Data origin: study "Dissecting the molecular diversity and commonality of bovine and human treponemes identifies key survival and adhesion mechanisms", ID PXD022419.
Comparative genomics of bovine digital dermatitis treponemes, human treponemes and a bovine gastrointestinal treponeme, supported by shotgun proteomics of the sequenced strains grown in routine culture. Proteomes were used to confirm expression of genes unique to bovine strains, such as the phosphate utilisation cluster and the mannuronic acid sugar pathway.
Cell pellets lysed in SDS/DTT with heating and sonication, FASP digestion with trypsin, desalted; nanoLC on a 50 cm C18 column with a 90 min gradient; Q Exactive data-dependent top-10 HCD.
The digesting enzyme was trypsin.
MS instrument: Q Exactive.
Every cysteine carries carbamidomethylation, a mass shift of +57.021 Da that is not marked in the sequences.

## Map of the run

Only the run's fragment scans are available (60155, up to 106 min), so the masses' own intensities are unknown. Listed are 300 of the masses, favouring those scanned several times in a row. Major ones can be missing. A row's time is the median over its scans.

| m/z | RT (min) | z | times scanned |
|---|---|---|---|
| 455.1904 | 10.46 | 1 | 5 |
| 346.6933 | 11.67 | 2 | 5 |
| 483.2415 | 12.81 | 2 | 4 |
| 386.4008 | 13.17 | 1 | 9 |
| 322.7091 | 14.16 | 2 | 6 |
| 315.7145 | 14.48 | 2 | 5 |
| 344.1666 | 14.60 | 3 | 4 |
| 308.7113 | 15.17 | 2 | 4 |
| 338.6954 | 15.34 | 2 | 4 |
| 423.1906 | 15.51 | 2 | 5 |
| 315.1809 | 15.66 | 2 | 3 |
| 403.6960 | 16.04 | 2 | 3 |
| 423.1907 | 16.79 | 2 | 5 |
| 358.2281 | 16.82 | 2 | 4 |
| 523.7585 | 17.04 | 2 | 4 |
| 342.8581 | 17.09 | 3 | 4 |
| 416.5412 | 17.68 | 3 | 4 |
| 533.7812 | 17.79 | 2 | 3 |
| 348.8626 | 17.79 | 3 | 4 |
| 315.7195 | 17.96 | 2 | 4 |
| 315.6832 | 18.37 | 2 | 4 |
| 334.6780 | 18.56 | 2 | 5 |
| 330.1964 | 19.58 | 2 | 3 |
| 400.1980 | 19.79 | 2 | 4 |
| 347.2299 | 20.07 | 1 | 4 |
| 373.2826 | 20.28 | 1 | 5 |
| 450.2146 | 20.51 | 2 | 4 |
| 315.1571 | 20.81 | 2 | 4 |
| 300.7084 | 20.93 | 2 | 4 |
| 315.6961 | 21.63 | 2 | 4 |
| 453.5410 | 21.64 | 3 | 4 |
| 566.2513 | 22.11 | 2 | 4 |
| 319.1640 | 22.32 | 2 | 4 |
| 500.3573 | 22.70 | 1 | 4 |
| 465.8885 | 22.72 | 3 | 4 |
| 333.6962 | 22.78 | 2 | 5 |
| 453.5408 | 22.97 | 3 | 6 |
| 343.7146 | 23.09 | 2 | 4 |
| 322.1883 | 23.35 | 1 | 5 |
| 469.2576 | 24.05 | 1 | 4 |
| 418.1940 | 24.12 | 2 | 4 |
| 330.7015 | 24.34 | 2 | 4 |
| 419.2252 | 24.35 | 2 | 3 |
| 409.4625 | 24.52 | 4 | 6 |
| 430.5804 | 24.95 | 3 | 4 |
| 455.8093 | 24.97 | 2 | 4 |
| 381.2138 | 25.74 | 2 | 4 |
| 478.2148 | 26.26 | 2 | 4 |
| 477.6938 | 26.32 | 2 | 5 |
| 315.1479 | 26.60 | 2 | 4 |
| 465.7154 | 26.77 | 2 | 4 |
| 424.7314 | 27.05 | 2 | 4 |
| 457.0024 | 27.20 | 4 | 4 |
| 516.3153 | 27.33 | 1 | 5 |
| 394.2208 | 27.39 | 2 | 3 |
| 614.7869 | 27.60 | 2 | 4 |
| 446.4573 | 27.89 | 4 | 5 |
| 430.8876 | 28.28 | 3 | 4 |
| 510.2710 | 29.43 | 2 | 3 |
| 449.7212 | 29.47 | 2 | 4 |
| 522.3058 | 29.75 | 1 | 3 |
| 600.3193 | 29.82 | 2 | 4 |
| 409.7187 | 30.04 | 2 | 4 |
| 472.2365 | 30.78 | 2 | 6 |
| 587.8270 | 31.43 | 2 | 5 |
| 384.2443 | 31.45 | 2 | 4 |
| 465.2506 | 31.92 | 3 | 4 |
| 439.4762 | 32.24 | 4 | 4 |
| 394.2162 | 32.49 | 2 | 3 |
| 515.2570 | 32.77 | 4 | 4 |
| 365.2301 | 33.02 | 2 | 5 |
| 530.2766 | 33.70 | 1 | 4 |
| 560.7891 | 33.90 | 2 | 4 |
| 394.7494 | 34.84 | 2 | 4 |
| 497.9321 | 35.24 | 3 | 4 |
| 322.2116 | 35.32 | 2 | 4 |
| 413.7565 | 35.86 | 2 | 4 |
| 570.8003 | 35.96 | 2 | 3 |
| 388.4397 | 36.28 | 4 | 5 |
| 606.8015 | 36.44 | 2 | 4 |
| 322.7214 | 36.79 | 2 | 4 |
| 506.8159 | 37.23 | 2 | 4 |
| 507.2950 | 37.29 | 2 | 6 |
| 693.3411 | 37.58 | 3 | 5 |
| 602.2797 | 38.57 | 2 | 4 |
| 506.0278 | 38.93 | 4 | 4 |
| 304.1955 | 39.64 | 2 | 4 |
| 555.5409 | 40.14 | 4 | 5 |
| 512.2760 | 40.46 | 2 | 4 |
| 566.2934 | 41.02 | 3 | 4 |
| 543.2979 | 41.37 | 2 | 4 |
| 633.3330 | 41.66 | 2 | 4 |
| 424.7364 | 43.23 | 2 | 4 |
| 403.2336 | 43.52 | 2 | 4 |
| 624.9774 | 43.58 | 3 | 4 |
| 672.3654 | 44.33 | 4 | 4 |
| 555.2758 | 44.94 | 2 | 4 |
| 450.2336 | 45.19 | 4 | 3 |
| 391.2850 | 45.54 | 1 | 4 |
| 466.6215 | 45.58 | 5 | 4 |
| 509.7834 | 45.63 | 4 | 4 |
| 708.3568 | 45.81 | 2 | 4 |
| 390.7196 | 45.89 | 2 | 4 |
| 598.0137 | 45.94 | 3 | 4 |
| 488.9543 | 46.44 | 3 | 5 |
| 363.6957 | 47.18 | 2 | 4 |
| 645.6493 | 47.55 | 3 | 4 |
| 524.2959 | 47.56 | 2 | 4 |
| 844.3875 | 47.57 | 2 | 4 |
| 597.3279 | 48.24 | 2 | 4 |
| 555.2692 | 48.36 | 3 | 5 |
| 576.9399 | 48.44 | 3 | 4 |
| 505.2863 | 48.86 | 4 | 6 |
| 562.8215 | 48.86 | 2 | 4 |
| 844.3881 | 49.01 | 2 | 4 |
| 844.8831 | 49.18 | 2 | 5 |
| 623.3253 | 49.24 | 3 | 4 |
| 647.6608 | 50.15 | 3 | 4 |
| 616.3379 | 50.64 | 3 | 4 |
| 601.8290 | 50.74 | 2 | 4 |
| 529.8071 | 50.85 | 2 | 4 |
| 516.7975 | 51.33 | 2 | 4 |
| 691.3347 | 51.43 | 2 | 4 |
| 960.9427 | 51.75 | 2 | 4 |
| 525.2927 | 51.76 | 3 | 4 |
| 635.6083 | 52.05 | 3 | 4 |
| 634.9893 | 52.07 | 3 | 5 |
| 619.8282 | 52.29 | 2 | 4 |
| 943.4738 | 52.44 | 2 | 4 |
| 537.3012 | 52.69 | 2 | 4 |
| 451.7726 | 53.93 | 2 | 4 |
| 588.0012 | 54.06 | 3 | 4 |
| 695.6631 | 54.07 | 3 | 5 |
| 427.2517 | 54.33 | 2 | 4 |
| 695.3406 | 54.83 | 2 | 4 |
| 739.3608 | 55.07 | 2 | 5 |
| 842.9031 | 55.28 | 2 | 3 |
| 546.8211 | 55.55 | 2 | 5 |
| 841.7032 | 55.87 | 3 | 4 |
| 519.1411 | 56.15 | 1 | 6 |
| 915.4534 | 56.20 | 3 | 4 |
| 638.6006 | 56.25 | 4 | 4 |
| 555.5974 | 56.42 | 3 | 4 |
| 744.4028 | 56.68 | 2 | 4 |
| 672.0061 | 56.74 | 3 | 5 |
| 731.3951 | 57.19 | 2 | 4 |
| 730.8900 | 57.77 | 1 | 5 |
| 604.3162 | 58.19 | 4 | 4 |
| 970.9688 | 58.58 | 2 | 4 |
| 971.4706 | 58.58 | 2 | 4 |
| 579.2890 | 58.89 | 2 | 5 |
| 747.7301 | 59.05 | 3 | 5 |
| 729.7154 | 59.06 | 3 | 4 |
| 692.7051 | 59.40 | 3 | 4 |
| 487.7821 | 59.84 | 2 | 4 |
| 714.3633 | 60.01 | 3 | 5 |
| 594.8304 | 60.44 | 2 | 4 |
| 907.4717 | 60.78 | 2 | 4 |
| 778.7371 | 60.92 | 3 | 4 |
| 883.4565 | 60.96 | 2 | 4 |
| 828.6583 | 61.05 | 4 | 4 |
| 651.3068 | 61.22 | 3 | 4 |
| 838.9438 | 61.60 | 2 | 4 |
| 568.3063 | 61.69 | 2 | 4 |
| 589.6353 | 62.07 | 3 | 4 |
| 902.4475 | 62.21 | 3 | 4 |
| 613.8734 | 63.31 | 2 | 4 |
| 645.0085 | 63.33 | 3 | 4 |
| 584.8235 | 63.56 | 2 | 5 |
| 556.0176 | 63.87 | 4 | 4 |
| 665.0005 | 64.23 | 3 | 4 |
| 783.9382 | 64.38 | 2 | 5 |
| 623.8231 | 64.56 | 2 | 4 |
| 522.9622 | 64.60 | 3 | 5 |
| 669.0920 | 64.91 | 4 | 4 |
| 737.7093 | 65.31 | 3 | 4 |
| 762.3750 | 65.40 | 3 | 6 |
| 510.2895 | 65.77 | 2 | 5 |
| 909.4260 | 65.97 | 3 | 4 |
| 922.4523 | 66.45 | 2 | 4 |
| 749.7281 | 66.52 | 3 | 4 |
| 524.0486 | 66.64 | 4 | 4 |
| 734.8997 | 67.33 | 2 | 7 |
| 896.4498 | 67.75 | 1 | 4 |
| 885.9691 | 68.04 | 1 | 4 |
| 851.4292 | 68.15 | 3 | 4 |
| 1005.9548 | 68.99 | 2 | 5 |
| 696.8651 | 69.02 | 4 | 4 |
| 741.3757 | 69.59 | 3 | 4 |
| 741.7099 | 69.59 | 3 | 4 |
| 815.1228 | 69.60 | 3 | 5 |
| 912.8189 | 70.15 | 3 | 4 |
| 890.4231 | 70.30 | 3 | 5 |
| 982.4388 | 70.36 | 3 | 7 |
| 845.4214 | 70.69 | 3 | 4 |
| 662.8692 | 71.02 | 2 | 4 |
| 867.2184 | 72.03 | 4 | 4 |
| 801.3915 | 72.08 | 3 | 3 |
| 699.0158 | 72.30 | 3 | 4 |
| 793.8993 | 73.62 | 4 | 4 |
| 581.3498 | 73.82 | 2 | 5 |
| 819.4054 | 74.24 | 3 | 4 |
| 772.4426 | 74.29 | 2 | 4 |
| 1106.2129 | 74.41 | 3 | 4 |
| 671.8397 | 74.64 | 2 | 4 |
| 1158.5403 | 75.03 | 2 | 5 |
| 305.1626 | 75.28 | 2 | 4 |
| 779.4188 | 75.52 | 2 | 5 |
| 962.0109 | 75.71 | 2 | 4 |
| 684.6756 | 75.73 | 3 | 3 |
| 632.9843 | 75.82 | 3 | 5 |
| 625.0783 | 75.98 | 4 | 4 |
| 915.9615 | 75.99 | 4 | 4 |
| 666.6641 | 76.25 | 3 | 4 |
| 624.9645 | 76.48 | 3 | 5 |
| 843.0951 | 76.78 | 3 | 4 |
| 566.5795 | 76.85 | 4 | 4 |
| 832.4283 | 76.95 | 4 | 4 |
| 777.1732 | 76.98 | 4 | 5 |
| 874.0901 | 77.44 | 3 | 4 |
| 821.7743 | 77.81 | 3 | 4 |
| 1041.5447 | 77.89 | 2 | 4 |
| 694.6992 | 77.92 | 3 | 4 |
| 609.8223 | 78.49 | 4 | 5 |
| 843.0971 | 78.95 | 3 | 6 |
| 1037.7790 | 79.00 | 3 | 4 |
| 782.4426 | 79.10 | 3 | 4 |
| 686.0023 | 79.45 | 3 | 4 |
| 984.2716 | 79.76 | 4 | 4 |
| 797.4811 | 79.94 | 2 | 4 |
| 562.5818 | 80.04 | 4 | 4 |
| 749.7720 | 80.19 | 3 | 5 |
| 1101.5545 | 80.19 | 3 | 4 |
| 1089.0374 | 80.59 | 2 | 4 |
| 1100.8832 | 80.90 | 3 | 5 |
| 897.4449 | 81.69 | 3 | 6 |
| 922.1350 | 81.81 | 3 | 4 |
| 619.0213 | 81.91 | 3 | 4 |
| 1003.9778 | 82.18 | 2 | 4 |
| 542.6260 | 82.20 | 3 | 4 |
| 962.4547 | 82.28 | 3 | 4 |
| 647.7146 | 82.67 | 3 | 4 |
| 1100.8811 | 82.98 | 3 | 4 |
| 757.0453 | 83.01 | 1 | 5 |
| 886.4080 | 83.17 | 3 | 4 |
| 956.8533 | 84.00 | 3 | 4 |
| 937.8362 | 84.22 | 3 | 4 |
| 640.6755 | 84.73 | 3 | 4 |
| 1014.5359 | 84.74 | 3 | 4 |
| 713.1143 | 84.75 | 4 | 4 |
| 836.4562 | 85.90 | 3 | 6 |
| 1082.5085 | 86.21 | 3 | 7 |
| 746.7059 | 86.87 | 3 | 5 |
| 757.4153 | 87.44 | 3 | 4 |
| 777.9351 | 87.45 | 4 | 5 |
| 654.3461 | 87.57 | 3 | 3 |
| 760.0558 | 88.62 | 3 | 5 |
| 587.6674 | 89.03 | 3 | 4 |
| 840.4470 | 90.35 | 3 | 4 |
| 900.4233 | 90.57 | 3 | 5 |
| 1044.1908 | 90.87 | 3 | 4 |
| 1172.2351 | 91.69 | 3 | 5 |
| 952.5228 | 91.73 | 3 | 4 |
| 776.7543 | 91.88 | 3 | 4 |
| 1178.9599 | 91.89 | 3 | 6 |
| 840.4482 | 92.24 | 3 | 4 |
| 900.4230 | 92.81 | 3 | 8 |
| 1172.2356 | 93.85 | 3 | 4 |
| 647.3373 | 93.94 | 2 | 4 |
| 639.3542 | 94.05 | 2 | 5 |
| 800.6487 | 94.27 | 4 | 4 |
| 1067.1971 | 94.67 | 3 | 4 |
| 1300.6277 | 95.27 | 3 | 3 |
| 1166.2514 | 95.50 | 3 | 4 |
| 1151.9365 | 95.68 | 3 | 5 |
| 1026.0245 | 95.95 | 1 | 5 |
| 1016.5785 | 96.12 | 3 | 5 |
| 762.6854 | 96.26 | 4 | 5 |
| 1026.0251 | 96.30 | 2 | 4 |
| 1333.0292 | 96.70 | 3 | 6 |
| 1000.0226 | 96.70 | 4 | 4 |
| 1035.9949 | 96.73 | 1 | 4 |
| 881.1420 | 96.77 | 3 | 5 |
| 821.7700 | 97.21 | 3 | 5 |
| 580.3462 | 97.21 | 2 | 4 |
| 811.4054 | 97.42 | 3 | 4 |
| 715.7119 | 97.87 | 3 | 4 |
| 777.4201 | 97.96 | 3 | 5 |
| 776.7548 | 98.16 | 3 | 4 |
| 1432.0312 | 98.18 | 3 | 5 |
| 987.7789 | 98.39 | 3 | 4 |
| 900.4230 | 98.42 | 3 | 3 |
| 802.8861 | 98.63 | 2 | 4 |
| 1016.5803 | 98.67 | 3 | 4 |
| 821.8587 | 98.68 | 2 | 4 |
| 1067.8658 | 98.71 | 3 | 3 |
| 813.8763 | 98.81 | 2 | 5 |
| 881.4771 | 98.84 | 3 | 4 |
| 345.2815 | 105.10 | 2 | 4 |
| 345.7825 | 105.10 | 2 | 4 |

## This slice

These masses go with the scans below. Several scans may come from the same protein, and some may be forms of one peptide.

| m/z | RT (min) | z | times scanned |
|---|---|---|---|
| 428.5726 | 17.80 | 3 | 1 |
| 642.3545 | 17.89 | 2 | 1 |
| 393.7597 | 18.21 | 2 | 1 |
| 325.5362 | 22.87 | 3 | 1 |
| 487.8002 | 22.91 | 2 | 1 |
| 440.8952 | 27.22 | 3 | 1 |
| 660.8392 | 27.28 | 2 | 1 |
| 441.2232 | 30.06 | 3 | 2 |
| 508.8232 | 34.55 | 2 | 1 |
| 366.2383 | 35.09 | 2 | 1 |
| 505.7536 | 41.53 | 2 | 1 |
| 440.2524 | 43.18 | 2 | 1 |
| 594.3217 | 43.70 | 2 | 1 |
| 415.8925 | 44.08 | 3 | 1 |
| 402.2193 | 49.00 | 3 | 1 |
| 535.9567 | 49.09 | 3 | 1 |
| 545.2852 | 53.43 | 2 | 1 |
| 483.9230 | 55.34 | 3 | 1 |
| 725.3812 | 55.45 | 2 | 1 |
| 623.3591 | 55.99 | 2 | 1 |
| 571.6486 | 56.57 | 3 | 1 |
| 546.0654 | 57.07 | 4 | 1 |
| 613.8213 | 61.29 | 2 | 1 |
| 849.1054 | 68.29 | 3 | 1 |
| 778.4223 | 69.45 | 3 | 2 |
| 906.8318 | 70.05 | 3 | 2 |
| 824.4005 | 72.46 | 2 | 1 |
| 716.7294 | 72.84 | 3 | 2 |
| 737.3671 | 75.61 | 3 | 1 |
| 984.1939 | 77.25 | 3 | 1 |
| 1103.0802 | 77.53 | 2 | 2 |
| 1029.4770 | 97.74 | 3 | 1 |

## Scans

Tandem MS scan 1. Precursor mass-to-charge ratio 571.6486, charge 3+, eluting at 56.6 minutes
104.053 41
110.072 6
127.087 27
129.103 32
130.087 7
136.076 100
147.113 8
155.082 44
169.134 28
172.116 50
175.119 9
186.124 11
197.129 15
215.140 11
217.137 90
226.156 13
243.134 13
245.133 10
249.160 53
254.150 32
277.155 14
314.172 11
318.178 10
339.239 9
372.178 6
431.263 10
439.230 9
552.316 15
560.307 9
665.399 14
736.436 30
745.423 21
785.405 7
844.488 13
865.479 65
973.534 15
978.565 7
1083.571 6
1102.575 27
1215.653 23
Explained peaks: a2 at 217.137, imm. M at 104.053, y1-H2O at 129.103, int(GPV) at 254.150, y10 at 1102.575, y11 at 1215.653, y7 at 745.423, y9 at 973.534, y8 at 844.488, b2 at 245.133, y3 at 318.178, y4 at 431.263, y5 at 560.307, y1 at 147.113, y1-NH3 at 130.087, int(IEE) at 372.178
Sequences that fit:
1. MLGPVIEEVGKEIGNK 0.99
Further peaks fit a co-eluting peptide: YLEALLYTR/2 at m/z 571.32, with y1 at 175.119, b2 at 277.155, y3 at 439.230, y4 at 552.316, y5 at 665.399, y6 at 736.436, y7 at 865.479, y8 at 978.565

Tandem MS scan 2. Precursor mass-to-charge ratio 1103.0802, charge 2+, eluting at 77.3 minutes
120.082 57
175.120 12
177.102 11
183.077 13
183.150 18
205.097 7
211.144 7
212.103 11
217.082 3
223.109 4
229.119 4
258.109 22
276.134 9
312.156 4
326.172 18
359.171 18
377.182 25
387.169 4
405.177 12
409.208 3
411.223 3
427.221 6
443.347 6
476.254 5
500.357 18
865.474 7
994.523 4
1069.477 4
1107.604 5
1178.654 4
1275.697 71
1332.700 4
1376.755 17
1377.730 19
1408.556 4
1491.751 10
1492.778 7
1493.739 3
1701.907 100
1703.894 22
Explained peaks: y15 at 1701.907, y11 at 1275.697, imm. F at 120.082, a4 at 377.182, b3 at 258.109, y4 at 500.357, int(PID) at 326.172, int(PI-CO) at 183.150, y12 at 1376.755, b2-H2O at 183.077, y1 at 175.120, b4 at 405.177, int(GF-CO) at 177.102, int(AGF) at 276.134, y7 at 865.474, int(PI) at 211.144, int(GF) at 205.097, int(PIDT) at 427.221, y9 at 1107.604, b4-H2O at 387.169, y10 at 1178.654, y8 at 994.523, int(ID) at 229.119, int(DT) at 217.082, int(PALE) at 411.223
Sequences that fit:
1. EAGFVPIDTPALEYSDVLLR 0.99

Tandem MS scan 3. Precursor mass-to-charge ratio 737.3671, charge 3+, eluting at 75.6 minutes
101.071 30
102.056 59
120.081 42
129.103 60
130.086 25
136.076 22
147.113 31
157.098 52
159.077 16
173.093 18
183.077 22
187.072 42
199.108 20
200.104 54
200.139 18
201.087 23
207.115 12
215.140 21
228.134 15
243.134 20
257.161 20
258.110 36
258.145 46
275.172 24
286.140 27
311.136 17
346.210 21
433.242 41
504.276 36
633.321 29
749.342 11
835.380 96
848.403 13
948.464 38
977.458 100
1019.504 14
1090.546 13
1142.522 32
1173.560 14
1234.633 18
Explained peaks: b9 at 977.458, y8 at 835.380, a2 at 129.103, imm. E at 102.056, int(AQ) at 200.104, b2 at 157.098, a3 at 258.145, int(GE) at 187.072, y4 at 433.242, y9 at 948.464, y5 at 504.276, int(GEA) at 258.110, y1 at 147.113, imm. Q at 101.071, y6 at 633.321, b3 at 286.140, y1-NH3 at 130.086, y2 at 275.172, int(EA) at 201.087, int(EA-H2O) at 183.077, y3 at 346.210, int(LT) at 215.140, int(EL) at 243.134, y2-H2O at 257.161, int(QV-CO) at 200.139, int(TA) at 173.093, int(AS) at 159.077, int(QV) at 228.134, y10 at 1019.504, b10 at 1090.546
Sequences that fit:
1. VGEAQVLEELTALSDEASAQK, carrying a sodium ion in place of a proton (+21.982 Da) at an undetermined site 0.90

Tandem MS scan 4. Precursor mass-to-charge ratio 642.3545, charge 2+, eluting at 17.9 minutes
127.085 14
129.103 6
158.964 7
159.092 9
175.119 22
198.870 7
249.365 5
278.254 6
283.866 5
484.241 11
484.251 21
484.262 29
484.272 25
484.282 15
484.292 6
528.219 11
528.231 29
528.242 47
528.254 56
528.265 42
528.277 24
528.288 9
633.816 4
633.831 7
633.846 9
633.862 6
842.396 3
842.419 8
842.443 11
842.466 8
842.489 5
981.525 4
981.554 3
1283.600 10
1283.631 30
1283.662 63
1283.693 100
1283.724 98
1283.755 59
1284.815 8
Explained peaks: parent at 1283.693, y1 at 175.119, y8 at 842.443, imm. W at 159.092, y5 at 528.288, parent-NH3^2 at 633.831, b8 at 981.525
Sequences that fit:
1. VWRGEKPQAGR 0.90

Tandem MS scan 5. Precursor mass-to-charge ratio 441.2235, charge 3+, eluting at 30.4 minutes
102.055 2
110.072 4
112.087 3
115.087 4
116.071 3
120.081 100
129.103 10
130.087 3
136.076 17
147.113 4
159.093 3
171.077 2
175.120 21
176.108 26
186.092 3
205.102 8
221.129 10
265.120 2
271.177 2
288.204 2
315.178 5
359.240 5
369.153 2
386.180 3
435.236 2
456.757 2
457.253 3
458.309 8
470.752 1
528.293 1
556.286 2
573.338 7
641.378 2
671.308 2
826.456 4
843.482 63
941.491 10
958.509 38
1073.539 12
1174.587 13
Explained peaks: imm. F at 120.081, y8 at 843.482, y9 at 958.509, y1 at 175.120, y11 at 1174.587, y10 at 1073.539, y9-NH3 at 941.491, a2 at 221.129, y4 at 458.309, y5 at 573.338, y3 at 359.240, y8-NH3 at 826.456, imm. R-NH3 at 112.087, int(N(deam)GGR) at 386.180, y2 at 288.204, y2-NH3 at 271.177, y9-H2O^2 at 470.752
Sequences that fit:
1. FTDN(deam)GGRDVALR 0.99

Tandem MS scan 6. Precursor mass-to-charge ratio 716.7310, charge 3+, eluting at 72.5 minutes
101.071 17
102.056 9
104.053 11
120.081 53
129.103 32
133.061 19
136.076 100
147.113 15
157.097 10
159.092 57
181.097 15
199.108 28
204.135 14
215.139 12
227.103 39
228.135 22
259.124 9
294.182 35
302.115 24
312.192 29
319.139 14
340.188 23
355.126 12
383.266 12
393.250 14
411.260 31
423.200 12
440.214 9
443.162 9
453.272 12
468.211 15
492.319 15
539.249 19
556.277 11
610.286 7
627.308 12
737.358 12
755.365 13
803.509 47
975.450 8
Explained peaks: imm. Y at 136.076, imm. F at 120.081, y7 at 803.509, y2 at 294.182, y1-H2O at 129.103, int(PTIV) at 411.260, int(IPT) at 312.192, int(PT) at 199.108, int(GVA) at 228.135, b5-NH3 at 539.249, a1 at 101.071, y4 at 492.319, int(PT-H2O) at 181.097, y1 at 147.113, b4-NH3 at 468.211, y3 at 393.250, b7 at 755.365, b7-H2O at 737.358, b6 at 627.308, b3-NH3 at 355.126, int(TI) at 215.139, b5 at 556.277, int(GV) at 157.097, b9 at 975.450, b6-NH3 at 610.286
Sequences that fit:
1. QQDLAAQYGVASIPTIVVFK 0.90

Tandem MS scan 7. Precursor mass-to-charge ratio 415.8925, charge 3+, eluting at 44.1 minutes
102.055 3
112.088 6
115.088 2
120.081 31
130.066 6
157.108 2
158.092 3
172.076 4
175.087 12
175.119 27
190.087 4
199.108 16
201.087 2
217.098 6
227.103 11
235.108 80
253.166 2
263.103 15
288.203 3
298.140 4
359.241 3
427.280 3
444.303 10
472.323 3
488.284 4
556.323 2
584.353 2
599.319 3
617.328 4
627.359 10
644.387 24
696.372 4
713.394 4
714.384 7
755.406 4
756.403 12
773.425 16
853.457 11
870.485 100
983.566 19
Explained peaks: y7 at 870.485, a2 at 235.108, imm. F at 120.081, y1 at 175.119, y5 at 644.387, y8 at 983.566, y6 at 773.425, int(PE-CO) at 199.108, b2 at 263.103, y6-NH3 at 756.403, y7-NH3 at 853.457, int(PE) at 227.103, y5-NH3 at 627.359, y3 at 444.303, imm. R-NH3 at 112.088, int(PEA) at 298.140, int(PEAEIR) at 696.372, y6-H2O at 755.406, y1-NH3 at 158.092, y3-NH3 at 427.280, imm. E at 102.055, int(EA) at 201.087, y4-NH3 at 556.323, y1-H2O at 157.108
Sequences that fit:
1. DFLPEAEIRR 0.99

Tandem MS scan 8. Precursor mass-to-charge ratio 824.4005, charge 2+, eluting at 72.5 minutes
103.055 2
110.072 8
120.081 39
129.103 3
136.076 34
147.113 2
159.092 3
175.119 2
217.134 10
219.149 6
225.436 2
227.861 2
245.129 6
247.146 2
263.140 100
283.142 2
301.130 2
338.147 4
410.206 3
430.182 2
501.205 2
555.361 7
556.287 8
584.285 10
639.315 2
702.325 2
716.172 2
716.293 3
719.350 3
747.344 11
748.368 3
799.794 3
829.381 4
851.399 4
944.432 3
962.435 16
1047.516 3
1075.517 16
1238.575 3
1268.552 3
Explained peaks: y2 at 263.140, imm. F at 120.081, imm. Y at 136.076, b9 at 1075.517, b8 at 962.435, b6 at 747.344, b5 at 584.285, imm. H at 110.072, a5 at 556.287, y2-H2O at 245.129, a2 at 219.149, int(AEH) at 338.147, a6 at 719.350, y3 at 410.206, b8-H2O at 944.432, b10 at 1238.575, int(AEHY) at 501.205, int(HY) at 301.130, b2 at 247.146
Sequences that fit:
1. FVAEHYSQLYFPF 0.99

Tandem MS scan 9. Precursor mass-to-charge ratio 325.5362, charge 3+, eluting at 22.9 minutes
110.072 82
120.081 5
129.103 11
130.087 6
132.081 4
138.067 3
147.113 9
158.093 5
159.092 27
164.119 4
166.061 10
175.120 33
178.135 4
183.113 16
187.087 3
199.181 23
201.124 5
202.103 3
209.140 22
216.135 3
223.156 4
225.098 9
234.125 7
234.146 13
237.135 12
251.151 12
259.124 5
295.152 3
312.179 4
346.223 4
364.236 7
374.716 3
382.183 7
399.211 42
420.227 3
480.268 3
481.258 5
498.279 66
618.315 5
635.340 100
Explained peaks: y5 at 635.340, imm. H at 110.072, y4 at 498.279, y3 at 399.211, y1 at 175.120, a2 at 199.181, int(HV-CO) at 209.140, int(HV) at 237.135, int(IH) at 251.151, int(SH) at 225.098, int(LIH) at 364.236, y3-NH3 at 382.183, y5-NH3 at 618.315, y1-NH3 at 158.093, y4-NH3 at 481.258, y2 at 312.179, int(IH-CO) at 223.156, y2-NH3 at 295.152, y4-H2O at 480.268, y6^2 at 374.716
Sequences that fit:
1. ILIHVSHR 0.99

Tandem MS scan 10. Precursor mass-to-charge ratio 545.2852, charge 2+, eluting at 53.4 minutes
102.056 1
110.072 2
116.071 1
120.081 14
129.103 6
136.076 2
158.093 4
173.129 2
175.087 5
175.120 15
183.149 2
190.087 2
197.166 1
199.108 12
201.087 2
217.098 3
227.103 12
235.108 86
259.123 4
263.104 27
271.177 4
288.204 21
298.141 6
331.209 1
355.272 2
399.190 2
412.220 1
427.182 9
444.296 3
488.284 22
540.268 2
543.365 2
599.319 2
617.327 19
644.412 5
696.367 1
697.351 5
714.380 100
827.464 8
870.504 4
Relative to scan 7, this peptide measures about 156.10 Da lighter. The peaks in common include that scan's b2 and y1. Shifted by that mass: scan 7's y3 to 288.204 (y2 here), y5 to 488.284 (y4 here), y6 to 617.327 (y5 here), y7 to 714.380 (y6 here), y8 to 827.464 (y7 here).
Explained peaks: y6 at 714.380, a2 at 235.108, b2 at 263.104, y4 at 488.284, y2 at 288.204, y5 at 617.327, y1 at 175.120, imm. F at 120.081, int(PE-CO) at 199.108, int(PE) at 227.103, int(PEAE) at 427.182, y7 at 827.464, int(PEA) at 298.141, y6-NH3 at 697.351, y1-NH3 at 158.093, y2-NH3 at 271.177, int(PEAEI) at 540.268, int(EA) at 201.087, y5-H2O at 599.319, imm. E at 102.056, y6-H2O at 696.367
Sequences that fit:
1. DFLPEAEIR 0.99

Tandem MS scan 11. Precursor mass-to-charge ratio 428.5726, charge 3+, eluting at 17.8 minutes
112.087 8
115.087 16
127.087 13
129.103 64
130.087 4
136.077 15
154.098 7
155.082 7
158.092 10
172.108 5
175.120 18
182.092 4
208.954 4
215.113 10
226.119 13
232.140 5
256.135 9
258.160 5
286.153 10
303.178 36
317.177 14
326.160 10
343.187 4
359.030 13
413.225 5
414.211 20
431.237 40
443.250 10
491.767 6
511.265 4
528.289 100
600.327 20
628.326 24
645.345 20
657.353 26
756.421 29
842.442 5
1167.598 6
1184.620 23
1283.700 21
The same neutral mass as scan 4, at another charge and at about the same time. Recurring here: scan 4's y1, y5 and y8.
Explained peaks: y5 at 528.289, y4 at 431.237, y3 at 303.178, b6 at 756.421, b5 at 628.326, y10 at 1184.620, parent at 1283.700, a5 at 600.327, y4-NH3 at 414.211, y1 at 175.120, int(PQ) at 226.119, b2 at 286.153, y1-NH3 at 158.092, y2-NH3 at 215.113, y5-NH3^2 at 256.135, imm. R-NH3 at 112.087, y10-NH3 at 1167.598, a2 at 258.160, y4-H2O at 413.225, y2 at 232.140, y8 at 842.442, int(WR) at 343.187, y5-NH3 at 511.265
Sequences that fit:
1. VWRGEKPQAGR 0.99

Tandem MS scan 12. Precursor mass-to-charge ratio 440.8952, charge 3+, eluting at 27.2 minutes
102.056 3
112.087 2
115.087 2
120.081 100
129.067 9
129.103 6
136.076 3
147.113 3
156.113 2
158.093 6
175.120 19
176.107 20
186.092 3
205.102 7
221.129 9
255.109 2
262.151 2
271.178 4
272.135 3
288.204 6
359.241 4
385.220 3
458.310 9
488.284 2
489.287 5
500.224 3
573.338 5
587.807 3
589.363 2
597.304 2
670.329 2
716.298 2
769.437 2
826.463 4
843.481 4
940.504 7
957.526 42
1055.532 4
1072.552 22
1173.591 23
Relative to scan 5, the neutral mass is about 0.98 Da lighter. Shared peaks include that scan's y1, y2, y3, y4, y5 and y8. Shifted by that mass: that scan's y9 to 957.526, y10 to 1072.552, y11 to 1173.591.
Explained peaks: imm. F at 120.081, y9 at 957.526, y11 at 1173.591, y10 at 1072.552, y1 at 175.120, a2 at 221.129, y4 at 458.310, y9-NH3 at 940.504, y2 at 288.204, y1-NH3 at 158.093, y5 at 573.338, y8-NH3 at 826.463, y3 at 359.241, y10-NH3 at 1055.532, y8 at 843.481, y2-NH3 at 271.178, int(RD) at 272.135, y7-NH3^2 at 385.220, y7-NH3 at 769.437, imm. R-NH3 at 112.087
Sequences that fit:
1. FTDNGGRDVALR 0.99

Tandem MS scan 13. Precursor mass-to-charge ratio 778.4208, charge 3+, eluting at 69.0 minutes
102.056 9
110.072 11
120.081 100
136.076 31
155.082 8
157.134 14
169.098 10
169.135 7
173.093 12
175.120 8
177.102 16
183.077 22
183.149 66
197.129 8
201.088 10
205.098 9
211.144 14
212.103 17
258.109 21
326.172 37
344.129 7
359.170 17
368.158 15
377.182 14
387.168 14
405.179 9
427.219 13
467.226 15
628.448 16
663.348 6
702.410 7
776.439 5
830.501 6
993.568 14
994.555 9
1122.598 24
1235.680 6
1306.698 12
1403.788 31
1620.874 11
Relative to scan 2, the neutral mass is about 128.09 Da heavier. The peaks in common include that scan's b3 and b4. Moved by the same mass: scan 2's y4 to 628.448 (y5 here), y7 to 993.568 (y8 here), y8 to 1122.598 (y9 here), y9 to 1235.680 (y10 here), y11 to 1403.788 (y12 here).
Explained peaks: imm. F at 120.081, int(PI-CO) at 183.149, int(PID) at 326.172, y12 at 1403.788, imm. Y at 136.076, y9 at 1122.598, b2-H2O at 183.077, b3 at 258.109, int(GF-CO) at 177.102, y5 at 628.448, int(PI) at 211.144, a4 at 377.182, b4-H2O at 387.168, y8 at 993.568, int(PIDT) at 427.219, a2 at 173.093, b2 at 201.088, int(PA) at 169.098, b4 at 405.179, a1 at 102.056, int(GF) at 205.098, int(VP) at 197.129, int(VP-CO) at 169.135, y12^2 at 702.410, y10 at 1235.680, y7 at 830.501
Sequences that fit:
1. EAGFVPIDTPALEYSDVLLRK 0.90

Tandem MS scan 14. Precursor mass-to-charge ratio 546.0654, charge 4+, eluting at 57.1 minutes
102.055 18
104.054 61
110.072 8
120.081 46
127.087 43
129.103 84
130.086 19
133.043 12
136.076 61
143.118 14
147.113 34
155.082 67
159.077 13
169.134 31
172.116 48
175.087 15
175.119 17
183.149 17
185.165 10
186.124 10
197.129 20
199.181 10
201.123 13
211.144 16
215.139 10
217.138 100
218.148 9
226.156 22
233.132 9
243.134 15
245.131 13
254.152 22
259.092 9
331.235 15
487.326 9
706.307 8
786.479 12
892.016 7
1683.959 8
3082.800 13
Against scan 1, the neutral mass is about 468.31 Da heavier. Shared peaks include scan 1's b2 and y1. Moved by the same mass: scan 1's y3 to 786.479 (y8 here), y11 to 1683.959 (y16 here).
Explained peaks: a2 at 217.138, y1-H2O at 129.103, imm. M at 104.054, y1 at 147.113, int(GPV) at 254.152, y1-NH3 at 130.086, imm. E at 102.055, y3 at 331.235, b2 at 245.131, y2-NH3 at 201.123, y8 at 786.479, y2 at 218.148, y5 at 487.326, y16 at 1683.959, y17^2 at 892.016
Sequences that fit:
1. MLGPVIEEVGKEIGNKGVIAK 0.90

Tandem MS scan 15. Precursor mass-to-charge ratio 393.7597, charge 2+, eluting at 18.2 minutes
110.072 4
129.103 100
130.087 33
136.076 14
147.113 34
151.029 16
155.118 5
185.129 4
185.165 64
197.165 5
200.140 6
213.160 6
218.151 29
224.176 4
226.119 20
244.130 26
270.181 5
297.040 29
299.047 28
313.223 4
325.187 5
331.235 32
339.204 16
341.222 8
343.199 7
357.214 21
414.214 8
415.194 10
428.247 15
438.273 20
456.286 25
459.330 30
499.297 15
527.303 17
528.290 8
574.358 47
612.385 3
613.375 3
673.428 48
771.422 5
Explained peaks: y1-H2O at 129.103, a2 at 185.165, y6 at 673.428, y5 at 574.358, y1 at 147.113, y1-NH3 at 130.087, y3 at 331.235, y4 at 459.330, y2 at 218.151, int(DK) at 244.130, b4 at 456.286, int(DKL) at 357.214, b4-H2O at 438.273, int(VDK) at 343.199, b2 at 213.160, y2-H2O at 200.140, int(LA) at 185.129, y3-H2O at 313.223
Sequences that fit:
1. IVDKLAK 0.99

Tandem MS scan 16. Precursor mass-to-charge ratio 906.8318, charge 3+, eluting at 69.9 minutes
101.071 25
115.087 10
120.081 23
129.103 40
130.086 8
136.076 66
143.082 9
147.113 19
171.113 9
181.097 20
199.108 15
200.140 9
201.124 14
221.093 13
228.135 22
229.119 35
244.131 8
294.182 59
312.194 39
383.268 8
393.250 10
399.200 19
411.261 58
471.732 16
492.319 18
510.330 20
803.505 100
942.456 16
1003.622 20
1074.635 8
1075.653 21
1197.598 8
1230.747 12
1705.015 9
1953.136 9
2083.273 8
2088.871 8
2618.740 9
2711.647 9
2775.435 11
Compared with scan 6, this peptide measures about 570.30 Da heavier. The peaks in common include scan 6's y1, y2, y3, y4 and y7.
Explained peaks: y7 at 803.505, imm. Y at 136.076, y2 at 294.182, int(PTIV) at 411.261, y1-H2O at 129.103, int(IPT) at 312.194, b2 at 229.119, imm. Q at 101.071, imm. F at 120.081, int(GVA) at 228.135, int(PTIVV) at 510.330, y9 at 1003.622, int(PT-H2O) at 181.097, y1 at 147.113, y4 at 492.319, b8^2 at 471.732, b8 at 942.456, int(PT) at 199.108, a2 at 201.124, int(YG) at 221.093, y12 at 1230.747, int(AA-CO) at 115.087, y3 at 393.250, int(VA) at 171.113, int(AA) at 143.082, y1-NH3 at 130.086, int(DK) at 244.131
Sequences that fit:
1. IDVDKQQDLAAQYGVASIPTIVVFK 0.90

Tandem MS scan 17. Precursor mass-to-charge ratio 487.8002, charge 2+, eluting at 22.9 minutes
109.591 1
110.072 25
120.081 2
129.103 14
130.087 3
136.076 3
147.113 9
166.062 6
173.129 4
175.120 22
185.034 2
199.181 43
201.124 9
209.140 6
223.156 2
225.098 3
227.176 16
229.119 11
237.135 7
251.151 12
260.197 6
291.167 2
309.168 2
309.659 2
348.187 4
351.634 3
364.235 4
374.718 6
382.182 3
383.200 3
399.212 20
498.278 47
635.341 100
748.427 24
The same neutral mass as scan 9, in a different charge state and at about the same time. Shared peaks include that scan's y1, y3, y4, y5 and y6^2.
Explained peaks: y5 at 635.341, y4 at 498.278, a2 at 199.181, imm. H at 110.072, y6 at 748.427, y1 at 175.120, y3 at 399.212, b2 at 227.176, int(IH) at 251.151, int(HV) at 237.135, y6^2 at 374.718, int(HV-CO) at 209.140, int(LIH) at 364.235, int(SH) at 225.098, y3-NH3 at 382.182, y5-NH3^2 at 309.659, y5-H2O^2 at 309.168, int(IH-CO) at 223.156
Sequences that fit:
1. ILIHVSHR 0.99

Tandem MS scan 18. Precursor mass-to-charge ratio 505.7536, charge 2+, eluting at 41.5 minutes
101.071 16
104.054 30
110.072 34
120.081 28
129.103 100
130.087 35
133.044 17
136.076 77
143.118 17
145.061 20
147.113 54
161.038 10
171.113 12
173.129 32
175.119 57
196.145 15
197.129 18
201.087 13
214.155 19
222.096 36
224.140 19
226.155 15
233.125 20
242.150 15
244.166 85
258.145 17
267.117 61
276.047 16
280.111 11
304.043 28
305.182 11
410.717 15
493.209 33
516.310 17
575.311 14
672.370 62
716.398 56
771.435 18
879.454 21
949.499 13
Explained peaks: imm. Y at 136.076, a2 at 267.117, y1 at 175.119, y6 at 716.398, imm. M at 104.054, y7 at 879.454, y4 at 516.310
Sequences that fit:
1. MYAEIIDR 0.99

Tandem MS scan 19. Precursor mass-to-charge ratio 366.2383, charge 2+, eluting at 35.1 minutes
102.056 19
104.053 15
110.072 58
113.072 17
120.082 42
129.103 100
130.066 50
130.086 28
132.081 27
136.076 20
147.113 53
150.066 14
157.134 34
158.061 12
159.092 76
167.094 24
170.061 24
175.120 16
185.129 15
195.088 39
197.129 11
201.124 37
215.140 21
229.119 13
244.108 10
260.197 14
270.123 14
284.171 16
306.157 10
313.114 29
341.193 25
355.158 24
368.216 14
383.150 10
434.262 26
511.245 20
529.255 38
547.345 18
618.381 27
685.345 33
Explained peaks: y1-H2O at 129.103, y1 at 147.113, a2 at 157.134, y1-NH3 at 130.086, y6 at 618.381, y4 at 434.262, y5 at 547.345, b2 at 185.129, y2 at 260.197
Sequences that fit:
1. LAISSLK 0.98

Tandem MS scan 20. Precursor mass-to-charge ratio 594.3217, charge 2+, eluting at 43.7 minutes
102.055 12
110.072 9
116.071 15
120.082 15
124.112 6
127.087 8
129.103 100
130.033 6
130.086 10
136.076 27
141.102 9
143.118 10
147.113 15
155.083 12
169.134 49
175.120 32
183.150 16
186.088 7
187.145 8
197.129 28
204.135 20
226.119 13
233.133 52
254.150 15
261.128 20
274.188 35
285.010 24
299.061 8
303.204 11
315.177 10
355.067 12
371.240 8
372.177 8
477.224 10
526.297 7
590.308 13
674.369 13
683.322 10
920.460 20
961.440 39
Explained peaks: y1-H2O at 129.103, a2 at 233.133, b2-CH4SO at 197.129, b2 at 261.128, y2 at 204.135, y1 at 147.113, b3-CH4SO at 254.150, y6 at 674.369, imm. E at 102.055, y3 at 303.204, y1-NH3 at 130.086
Sequences that fit:
1. M(ox)LGPVIEEVGK 0.99

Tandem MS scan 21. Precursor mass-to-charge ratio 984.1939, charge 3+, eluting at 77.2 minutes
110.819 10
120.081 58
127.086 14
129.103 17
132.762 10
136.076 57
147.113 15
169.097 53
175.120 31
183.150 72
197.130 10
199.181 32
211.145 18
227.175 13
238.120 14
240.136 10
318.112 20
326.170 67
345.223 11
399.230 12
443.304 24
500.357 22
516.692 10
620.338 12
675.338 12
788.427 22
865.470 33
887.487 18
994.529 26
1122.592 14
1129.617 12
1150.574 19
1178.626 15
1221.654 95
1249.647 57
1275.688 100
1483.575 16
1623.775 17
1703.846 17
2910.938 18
Against scan 2, the neutral mass is about 745.41 Da heavier. The peaks in common include that scan's y1, y4, y7, y8 and y11. Shifted by that mass: scan 2's b4 to 1150.574 (b10 here).
Explained peaks: y11 at 1275.688, a11 at 1221.654, int(PI-CO) at 183.150, b3-H2O at 326.170, imm. F at 120.081, b11 at 1249.647, imm. Y at 136.076, int(PA) at 169.097, y7 at 865.470, int(LL-CO) at 199.181, y1 at 175.120, y8 at 994.529, y4 at 500.357, b10 at 1150.574, int(PI) at 211.145, y10 at 1178.626, a10 at 1122.592, int(LL) at 227.175, b2-H2O at 197.130
Sequences that fit:
1. LTEVFREAGFVPIDTPALEYSDVLLR 0.90

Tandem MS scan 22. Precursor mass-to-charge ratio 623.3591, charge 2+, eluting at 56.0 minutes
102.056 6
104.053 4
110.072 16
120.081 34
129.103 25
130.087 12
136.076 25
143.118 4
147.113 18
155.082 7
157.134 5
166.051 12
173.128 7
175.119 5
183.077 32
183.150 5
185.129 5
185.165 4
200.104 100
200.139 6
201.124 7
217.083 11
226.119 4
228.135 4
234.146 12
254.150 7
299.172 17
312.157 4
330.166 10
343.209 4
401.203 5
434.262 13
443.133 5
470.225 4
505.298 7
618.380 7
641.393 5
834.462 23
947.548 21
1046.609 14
Explained peaks: b2 at 200.104, b2-NH3 at 183.077, y1-H2O at 129.103, y8 at 834.462, y9 at 947.548, y1 at 147.113, b3 at 299.172, y10 at 1046.609, y4 at 434.262, y1-NH3 at 130.087, y2 at 234.146, int(SE) at 217.083, int(LSE) at 330.166, int(LS) at 201.124, y5 at 505.298, y6 at 618.380, int(LS-CO) at 173.128, imm. E at 102.056, int(QV-CO) at 200.139, int(LA) at 185.129, int(SELA) at 401.203, int(LA-CO) at 157.134, int(LSE-H2O) at 312.157, int(QV) at 228.135
Sequences that fit:
1. AQVLSELASLSK 0.99

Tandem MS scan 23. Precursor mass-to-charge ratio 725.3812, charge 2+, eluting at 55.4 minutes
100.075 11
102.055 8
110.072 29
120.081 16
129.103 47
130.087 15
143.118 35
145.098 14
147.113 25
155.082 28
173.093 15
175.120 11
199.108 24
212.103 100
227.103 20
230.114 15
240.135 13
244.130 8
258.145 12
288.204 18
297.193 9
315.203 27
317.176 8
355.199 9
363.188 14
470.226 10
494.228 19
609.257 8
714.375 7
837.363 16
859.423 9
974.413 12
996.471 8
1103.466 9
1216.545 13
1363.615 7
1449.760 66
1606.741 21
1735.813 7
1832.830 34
Compared with scan 10, the neutral mass is about 360.19 Da heavier. Recurring here: that scan's y1, y2 and y6.
Explained peaks: y2 at 288.204, imm. F at 120.081, y1 at 175.120, imm. E at 102.055, y6 at 714.375
Sequences that fit:
1. GFRDFLPEAEIR 0.90
Further peaks fit a co-eluting peptide: ATGIPEKDFLEHLDDMSEK/3 at m/z 725.68, with y1 at 147.113, b2 at 173.093, b3 at 230.114, y3 at 363.188, y4 at 494.228, y5 at 609.257, y7 at 837.363, y9 at 1103.466, y10 at 1216.545, y11 at 1363.615, y13 at 1606.741, y15 at 1832.830

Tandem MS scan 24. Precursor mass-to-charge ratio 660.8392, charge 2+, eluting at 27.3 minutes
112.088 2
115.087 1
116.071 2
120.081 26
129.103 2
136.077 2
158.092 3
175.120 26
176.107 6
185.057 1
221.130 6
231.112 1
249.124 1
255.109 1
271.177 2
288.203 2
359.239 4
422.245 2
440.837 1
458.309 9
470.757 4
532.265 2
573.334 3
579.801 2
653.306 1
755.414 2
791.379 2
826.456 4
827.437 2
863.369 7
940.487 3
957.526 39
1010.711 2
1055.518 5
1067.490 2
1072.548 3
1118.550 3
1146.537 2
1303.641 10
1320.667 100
Same neutral mass as scan 12, in a different charge state and at about the same time. Shared peaks include scan 12's y1, y2, y3, y4, y5, y9 and y10.
Explained peaks: parent at 1320.667, y9 at 957.526, y1 at 175.120, imm. F at 120.081, y4 at 458.309, b8 at 863.369, a2 at 221.130, y10-NH3 at 1055.518, y8-NH3 at 826.456, y3 at 359.239, y9-NH3^2 at 470.757, y1-NH3 at 158.092, y9-NH3 at 940.487, y5 at 573.334, y10 at 1072.548, b11 at 1146.537, imm. R-NH3 at 112.088, y8^2 at 422.245, y2 at 288.203, y2-NH3 at 271.177, b2 at 249.124, b2-H2O at 231.112
Sequences that fit:
1. FTDNGGRDVALR 0.99

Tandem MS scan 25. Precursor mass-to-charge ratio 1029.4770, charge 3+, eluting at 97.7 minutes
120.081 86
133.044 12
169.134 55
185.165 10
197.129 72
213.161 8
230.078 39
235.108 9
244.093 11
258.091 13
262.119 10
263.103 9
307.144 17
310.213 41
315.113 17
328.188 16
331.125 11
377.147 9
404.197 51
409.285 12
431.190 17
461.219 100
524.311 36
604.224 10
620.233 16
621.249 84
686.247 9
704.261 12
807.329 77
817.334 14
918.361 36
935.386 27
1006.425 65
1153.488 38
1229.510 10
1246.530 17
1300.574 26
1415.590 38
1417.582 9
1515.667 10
Explained peaks: y4 at 461.219, imm. F at 120.081, y5 at 621.249, y6 at 807.329, int(VP) at 197.129, y8 at 1006.425, int(VP-CO) at 169.134, y3 at 404.197, int(PVL) at 310.213, b2 at 230.078, y11 at 1415.590, y9 at 1153.488, int(PVLVD) at 524.311, y7-NH3 at 918.361, y7 at 935.386, y10 at 1300.574, int(CGP) at 315.113, b11-NH3 at 1246.530, y2 at 307.144, int(LVD) at 328.188, b5 at 620.233, b7-NH3 at 817.334, int(PC) at 258.091, int(VPVL) at 409.285, imm. C(cam) at 133.044, int(NE) at 244.093, int(NTD) at 331.125, int(NF) at 262.119, y5-NH3 at 604.224, int(VL-CO) at 185.165, int(DF) at 263.103, int(DF-CO) at 235.108, b3 at 377.147, int(VL) at 213.161
Sequences that fit:
1. DNFNETLNTDVPVLVDFFAQWCGPCK 0.99

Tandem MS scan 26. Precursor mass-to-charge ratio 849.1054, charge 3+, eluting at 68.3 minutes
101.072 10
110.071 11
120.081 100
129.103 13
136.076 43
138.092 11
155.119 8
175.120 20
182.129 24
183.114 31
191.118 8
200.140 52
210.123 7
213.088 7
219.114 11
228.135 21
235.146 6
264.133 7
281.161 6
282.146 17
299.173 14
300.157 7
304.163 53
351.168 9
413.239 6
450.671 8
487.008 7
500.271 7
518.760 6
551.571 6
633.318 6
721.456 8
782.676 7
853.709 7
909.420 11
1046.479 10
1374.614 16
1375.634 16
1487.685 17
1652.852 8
Explained peaks: imm. F at 120.081, y2 at 304.163, a2 at 200.140, b2 at 228.135, y1 at 175.120, y12 at 1487.685, b3-NH3 at 282.146, y11 at 1374.614, b3 at 299.173, y7 at 909.420, int(AF) at 219.114, imm. H at 110.071, a1 at 101.072, y8 at 1046.479, int(AF-CO) at 191.118, b2-H2O at 210.123, int(PTTI) at 413.239, b3-H2O at 281.161, y5 at 633.318
Sequences that fit:
1. QVAFLSPTTILAEQHFETLDER 0.90

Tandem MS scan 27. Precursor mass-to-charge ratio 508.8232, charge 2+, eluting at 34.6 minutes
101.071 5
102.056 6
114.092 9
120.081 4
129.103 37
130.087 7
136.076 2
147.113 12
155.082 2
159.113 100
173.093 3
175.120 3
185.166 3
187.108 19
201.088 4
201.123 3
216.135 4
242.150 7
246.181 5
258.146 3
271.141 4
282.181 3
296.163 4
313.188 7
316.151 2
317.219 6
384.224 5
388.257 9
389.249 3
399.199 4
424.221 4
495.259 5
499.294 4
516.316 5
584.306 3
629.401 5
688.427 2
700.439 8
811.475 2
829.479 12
Explained peaks: y1-H2O at 129.103, y1 at 147.113, y1-NH3 at 130.087, imm. E at 102.056, b2 at 216.135, y2-H2O at 258.146, y6 at 688.427
Sequences that fit:
1. SKIVSLIEK 0.90
Further peaks fit a co-eluting peptide: SVEALQAAVK/2 at m/z 508.29, with b2 at 187.108, y2 at 246.181, b3 at 316.151, y3 at 317.219, y4 at 388.257, y5 at 516.316, y6 at 629.401, y7 at 700.439, y8 at 829.479

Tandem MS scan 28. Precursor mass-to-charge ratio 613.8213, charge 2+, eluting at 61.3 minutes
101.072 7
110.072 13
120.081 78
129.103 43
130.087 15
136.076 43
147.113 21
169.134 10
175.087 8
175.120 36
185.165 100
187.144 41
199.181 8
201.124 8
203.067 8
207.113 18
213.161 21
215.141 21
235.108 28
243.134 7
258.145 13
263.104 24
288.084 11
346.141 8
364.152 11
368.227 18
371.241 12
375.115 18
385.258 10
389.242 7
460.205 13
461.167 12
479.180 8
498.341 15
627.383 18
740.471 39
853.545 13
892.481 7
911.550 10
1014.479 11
Explained peaks: a2 at 185.165, imm. F at 120.081, y1-H2O at 129.103, b2 at 213.161, y1 at 147.113, y1-NH3 at 130.087, y2-H2O at 258.145, y8 at 1014.479, int(FDT) at 364.152, int(FDT-H2O) at 346.141, int(DFDT) at 479.180, y3 at 389.242
Sequences that fit:
1. IVFDFDTIEK 0.90

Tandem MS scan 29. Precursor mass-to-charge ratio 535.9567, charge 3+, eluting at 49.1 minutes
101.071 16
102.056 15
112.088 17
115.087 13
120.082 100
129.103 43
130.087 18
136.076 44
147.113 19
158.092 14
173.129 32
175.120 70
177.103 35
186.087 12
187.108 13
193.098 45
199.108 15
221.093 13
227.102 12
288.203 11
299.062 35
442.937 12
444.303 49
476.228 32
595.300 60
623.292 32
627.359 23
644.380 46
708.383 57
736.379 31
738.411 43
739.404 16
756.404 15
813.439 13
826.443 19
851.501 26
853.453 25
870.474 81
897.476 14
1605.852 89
Compared with scan 23, the neutral mass is about 156.10 Da heavier. The peaks in common include that scan's y1. Moved by the same mass: scan 23's y2 to 444.303 (y3 here), y6 to 870.474 (y7 here).
Explained peaks: imm. F at 120.082, parent at 1605.852, y7 at 870.474, y1 at 175.120, a5 at 595.300, a6 at 708.383, y3 at 444.303, y5 at 644.380, a2 at 177.103, b5 at 623.292, b4 at 476.228, b6 at 736.379, y7-NH3 at 853.453, y5-NH3 at 627.359, imm. R-NH3 at 112.088, y6-NH3 at 756.404, int(PE-CO) at 199.108, imm. E at 102.056, y1-NH3 at 158.092, int(PE) at 227.102
Sequences that fit:
1. GFRDFLPEAEIRR 0.99

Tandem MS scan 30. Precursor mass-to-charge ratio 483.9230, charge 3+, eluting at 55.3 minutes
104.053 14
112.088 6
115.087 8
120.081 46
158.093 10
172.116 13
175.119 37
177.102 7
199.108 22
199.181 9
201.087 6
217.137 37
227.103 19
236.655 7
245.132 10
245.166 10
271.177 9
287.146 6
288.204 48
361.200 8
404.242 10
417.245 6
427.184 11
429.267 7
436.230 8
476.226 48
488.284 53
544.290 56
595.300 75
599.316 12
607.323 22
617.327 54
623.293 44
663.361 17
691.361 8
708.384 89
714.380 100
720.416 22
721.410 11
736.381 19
Same neutral mass as scan 23, in a different charge state and at about the same time. The peaks in common include that scan's y1, y2 and y6.
Explained peaks: y6 at 714.380, a6 at 708.384, a5 at 595.300, y5 at 617.327, y4 at 488.284, b4 at 476.226, y2 at 288.204, imm. F at 120.081, b5 at 623.293, y1 at 175.119, int(PE-CO) at 199.108, int(PE) at 227.103, b6 at 736.381, y5-H2O at 599.316, int(PEAE) at 427.184, y1-NH3 at 158.093, y2-NH3 at 271.177, b3 at 361.200, a2 at 177.102, int(EA) at 201.087, y3 at 417.245, imm. R-NH3 at 112.088
Sequences that fit:
1. GFRDFLPEAEIR 0.99

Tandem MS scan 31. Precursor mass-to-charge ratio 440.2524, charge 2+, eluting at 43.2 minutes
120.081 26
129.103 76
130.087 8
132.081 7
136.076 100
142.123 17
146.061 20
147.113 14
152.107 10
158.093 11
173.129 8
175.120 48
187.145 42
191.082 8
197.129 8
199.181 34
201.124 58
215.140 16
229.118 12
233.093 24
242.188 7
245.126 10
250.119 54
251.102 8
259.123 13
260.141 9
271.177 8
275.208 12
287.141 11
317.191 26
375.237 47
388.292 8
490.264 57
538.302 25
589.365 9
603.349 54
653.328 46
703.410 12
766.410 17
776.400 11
Explained peaks: imm. Y at 136.076, y1 at 175.120, y5 at 653.328, a2 at 199.181, y4 at 538.302, y6 at 766.410, y1-NH3 at 158.093, y2-NH3 at 245.126
Sequences that fit:
1. LIDLYSR 0.98

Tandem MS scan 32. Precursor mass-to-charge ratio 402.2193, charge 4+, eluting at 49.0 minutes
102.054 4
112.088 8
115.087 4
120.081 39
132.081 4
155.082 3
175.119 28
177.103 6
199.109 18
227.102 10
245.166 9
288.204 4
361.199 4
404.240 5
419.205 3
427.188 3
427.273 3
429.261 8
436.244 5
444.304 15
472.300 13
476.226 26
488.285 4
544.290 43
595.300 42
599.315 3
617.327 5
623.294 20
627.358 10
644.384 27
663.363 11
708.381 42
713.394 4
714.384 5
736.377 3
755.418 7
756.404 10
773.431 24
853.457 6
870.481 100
Same neutral mass as scan 29, at another charge and at about the same time. The peaks in common include scan 29's b4, b5, b6, y1, y3, y5 and y7.
Explained peaks: y7 at 870.481, a5 at 595.300, a6 at 708.381, imm. F at 120.081, y1 at 175.119, y5 at 644.384, b4 at 476.226, y6 at 773.431, b5 at 623.294, int(PE-CO) at 199.109, y3 at 444.304, y6-NH3 at 756.404, y5-NH3 at 627.358, int(PE) at 227.102, imm. R-NH3 at 112.088, y6-H2O at 755.418, y7-NH3 at 853.457, a2 at 177.103, b3 at 361.199, imm. E at 102.054, b6 at 736.377, int(FRD) at 419.205
Sequences that fit:
1. GFRDFLPEAEIRR 0.99

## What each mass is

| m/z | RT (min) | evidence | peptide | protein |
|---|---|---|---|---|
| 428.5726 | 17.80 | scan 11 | VWRGEKPQAGR | hisS |
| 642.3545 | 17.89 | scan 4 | VWRGEKPQAGR | hisS |
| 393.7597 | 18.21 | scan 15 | IVDKLAK | hisS |
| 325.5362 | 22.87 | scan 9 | ILIHVSHR | hisS |
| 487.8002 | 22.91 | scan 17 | ILIHVSHR | hisS |
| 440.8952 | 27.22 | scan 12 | FTDNGGRDVALR | hisS |
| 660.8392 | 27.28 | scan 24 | FTDNGGRDVALR | hisS |
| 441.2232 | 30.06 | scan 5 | FTDN(deam)GGRDVALR | hisS |
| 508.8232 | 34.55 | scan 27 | SKIVSLIEK | trxA |
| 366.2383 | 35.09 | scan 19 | LAISSLK | mfd |
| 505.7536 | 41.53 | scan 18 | MYAEIIDR | mfd |
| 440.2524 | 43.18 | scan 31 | LIDLYSR | mfd |
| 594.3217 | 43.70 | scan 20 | M(ox)LGPVIEEVGK | trxA |
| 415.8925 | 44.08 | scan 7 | DFLPEAEIRR | hisS |
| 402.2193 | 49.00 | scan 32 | GFRDFLPEAEIRR | hisS |
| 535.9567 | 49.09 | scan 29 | GFRDFLPEAEIRR | hisS |
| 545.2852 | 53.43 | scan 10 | DFLPEAEIR | hisS |
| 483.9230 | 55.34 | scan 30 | GFRDFLPEAEIR | hisS |
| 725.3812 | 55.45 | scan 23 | GFRDFLPEAEIR | hisS |
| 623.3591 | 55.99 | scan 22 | AQVLSELASLSK | mfd |
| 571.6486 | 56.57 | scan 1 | MLGPVIEEVGKEIGNK | trxA |
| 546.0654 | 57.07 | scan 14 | MLGPVIEEVGKEIGNKGVIAK | trxA |
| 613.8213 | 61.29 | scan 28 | IVFDFDTIEK | mfd |
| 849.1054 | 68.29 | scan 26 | QVAFLSPTTILAEQHFETLDER | mfd |
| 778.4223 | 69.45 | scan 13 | EAGFVPIDTPALEYSDVLLRK | hisS |
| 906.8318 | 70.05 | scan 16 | IDVDKQQDLAAQYGVASIPTIVVFK | trxA |
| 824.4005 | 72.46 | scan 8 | FVAEHYSQLYFPF | hisS |
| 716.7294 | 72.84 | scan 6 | QQDLAAQYGVASIPTIVVFK | trxA |
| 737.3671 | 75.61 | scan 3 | VGEAQVLEELTALSDEASAQK with a sodium ion in place of a proton (+21.982 Da) (unlocalised) | hisS |
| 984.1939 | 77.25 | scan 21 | LTEVFREAGFVPIDTPALEYSDVLLR | hisS |
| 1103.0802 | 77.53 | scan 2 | EAGFVPIDTPALEYSDVLLR | hisS |
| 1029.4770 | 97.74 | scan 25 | DNFNETLNTDVPVLVDFFAQWCGPCK | trxA |

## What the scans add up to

- Scans 1, 6, 14, 16, 20, 25 and 27: 7 peptides of Thioredoxin (trxA, A0A0B7GX02, Treponema phagedenis). These scans cover residues 9-80 and 95-103 of its 105 residues.
- Scans 2, 3, 4, 5, 7, 8, 9, 10, 11, 12, 13, 15, 17, 21, 23, 24, 29, 30 and 32: 13 peptides of Histidine--tRNA ligase (hisS, A0AAE6M688, Treponema phagedenis). These scans cover residues 12-24, 31-57, 69-80, 90-102, 110-120, 159-166 and 188-215 of its 442 residues.
- Scans 18, 19, 22, 26, 28 and 31: 6 peptides of Transcription-repair-coupling factor (mfd, A0A0B7H1N6, Treponema phagedenis). These scans cover residues 115-126, 212-221, 586-592, 669-690, 1055-1062 and 1086-1092 of its 1158 residues.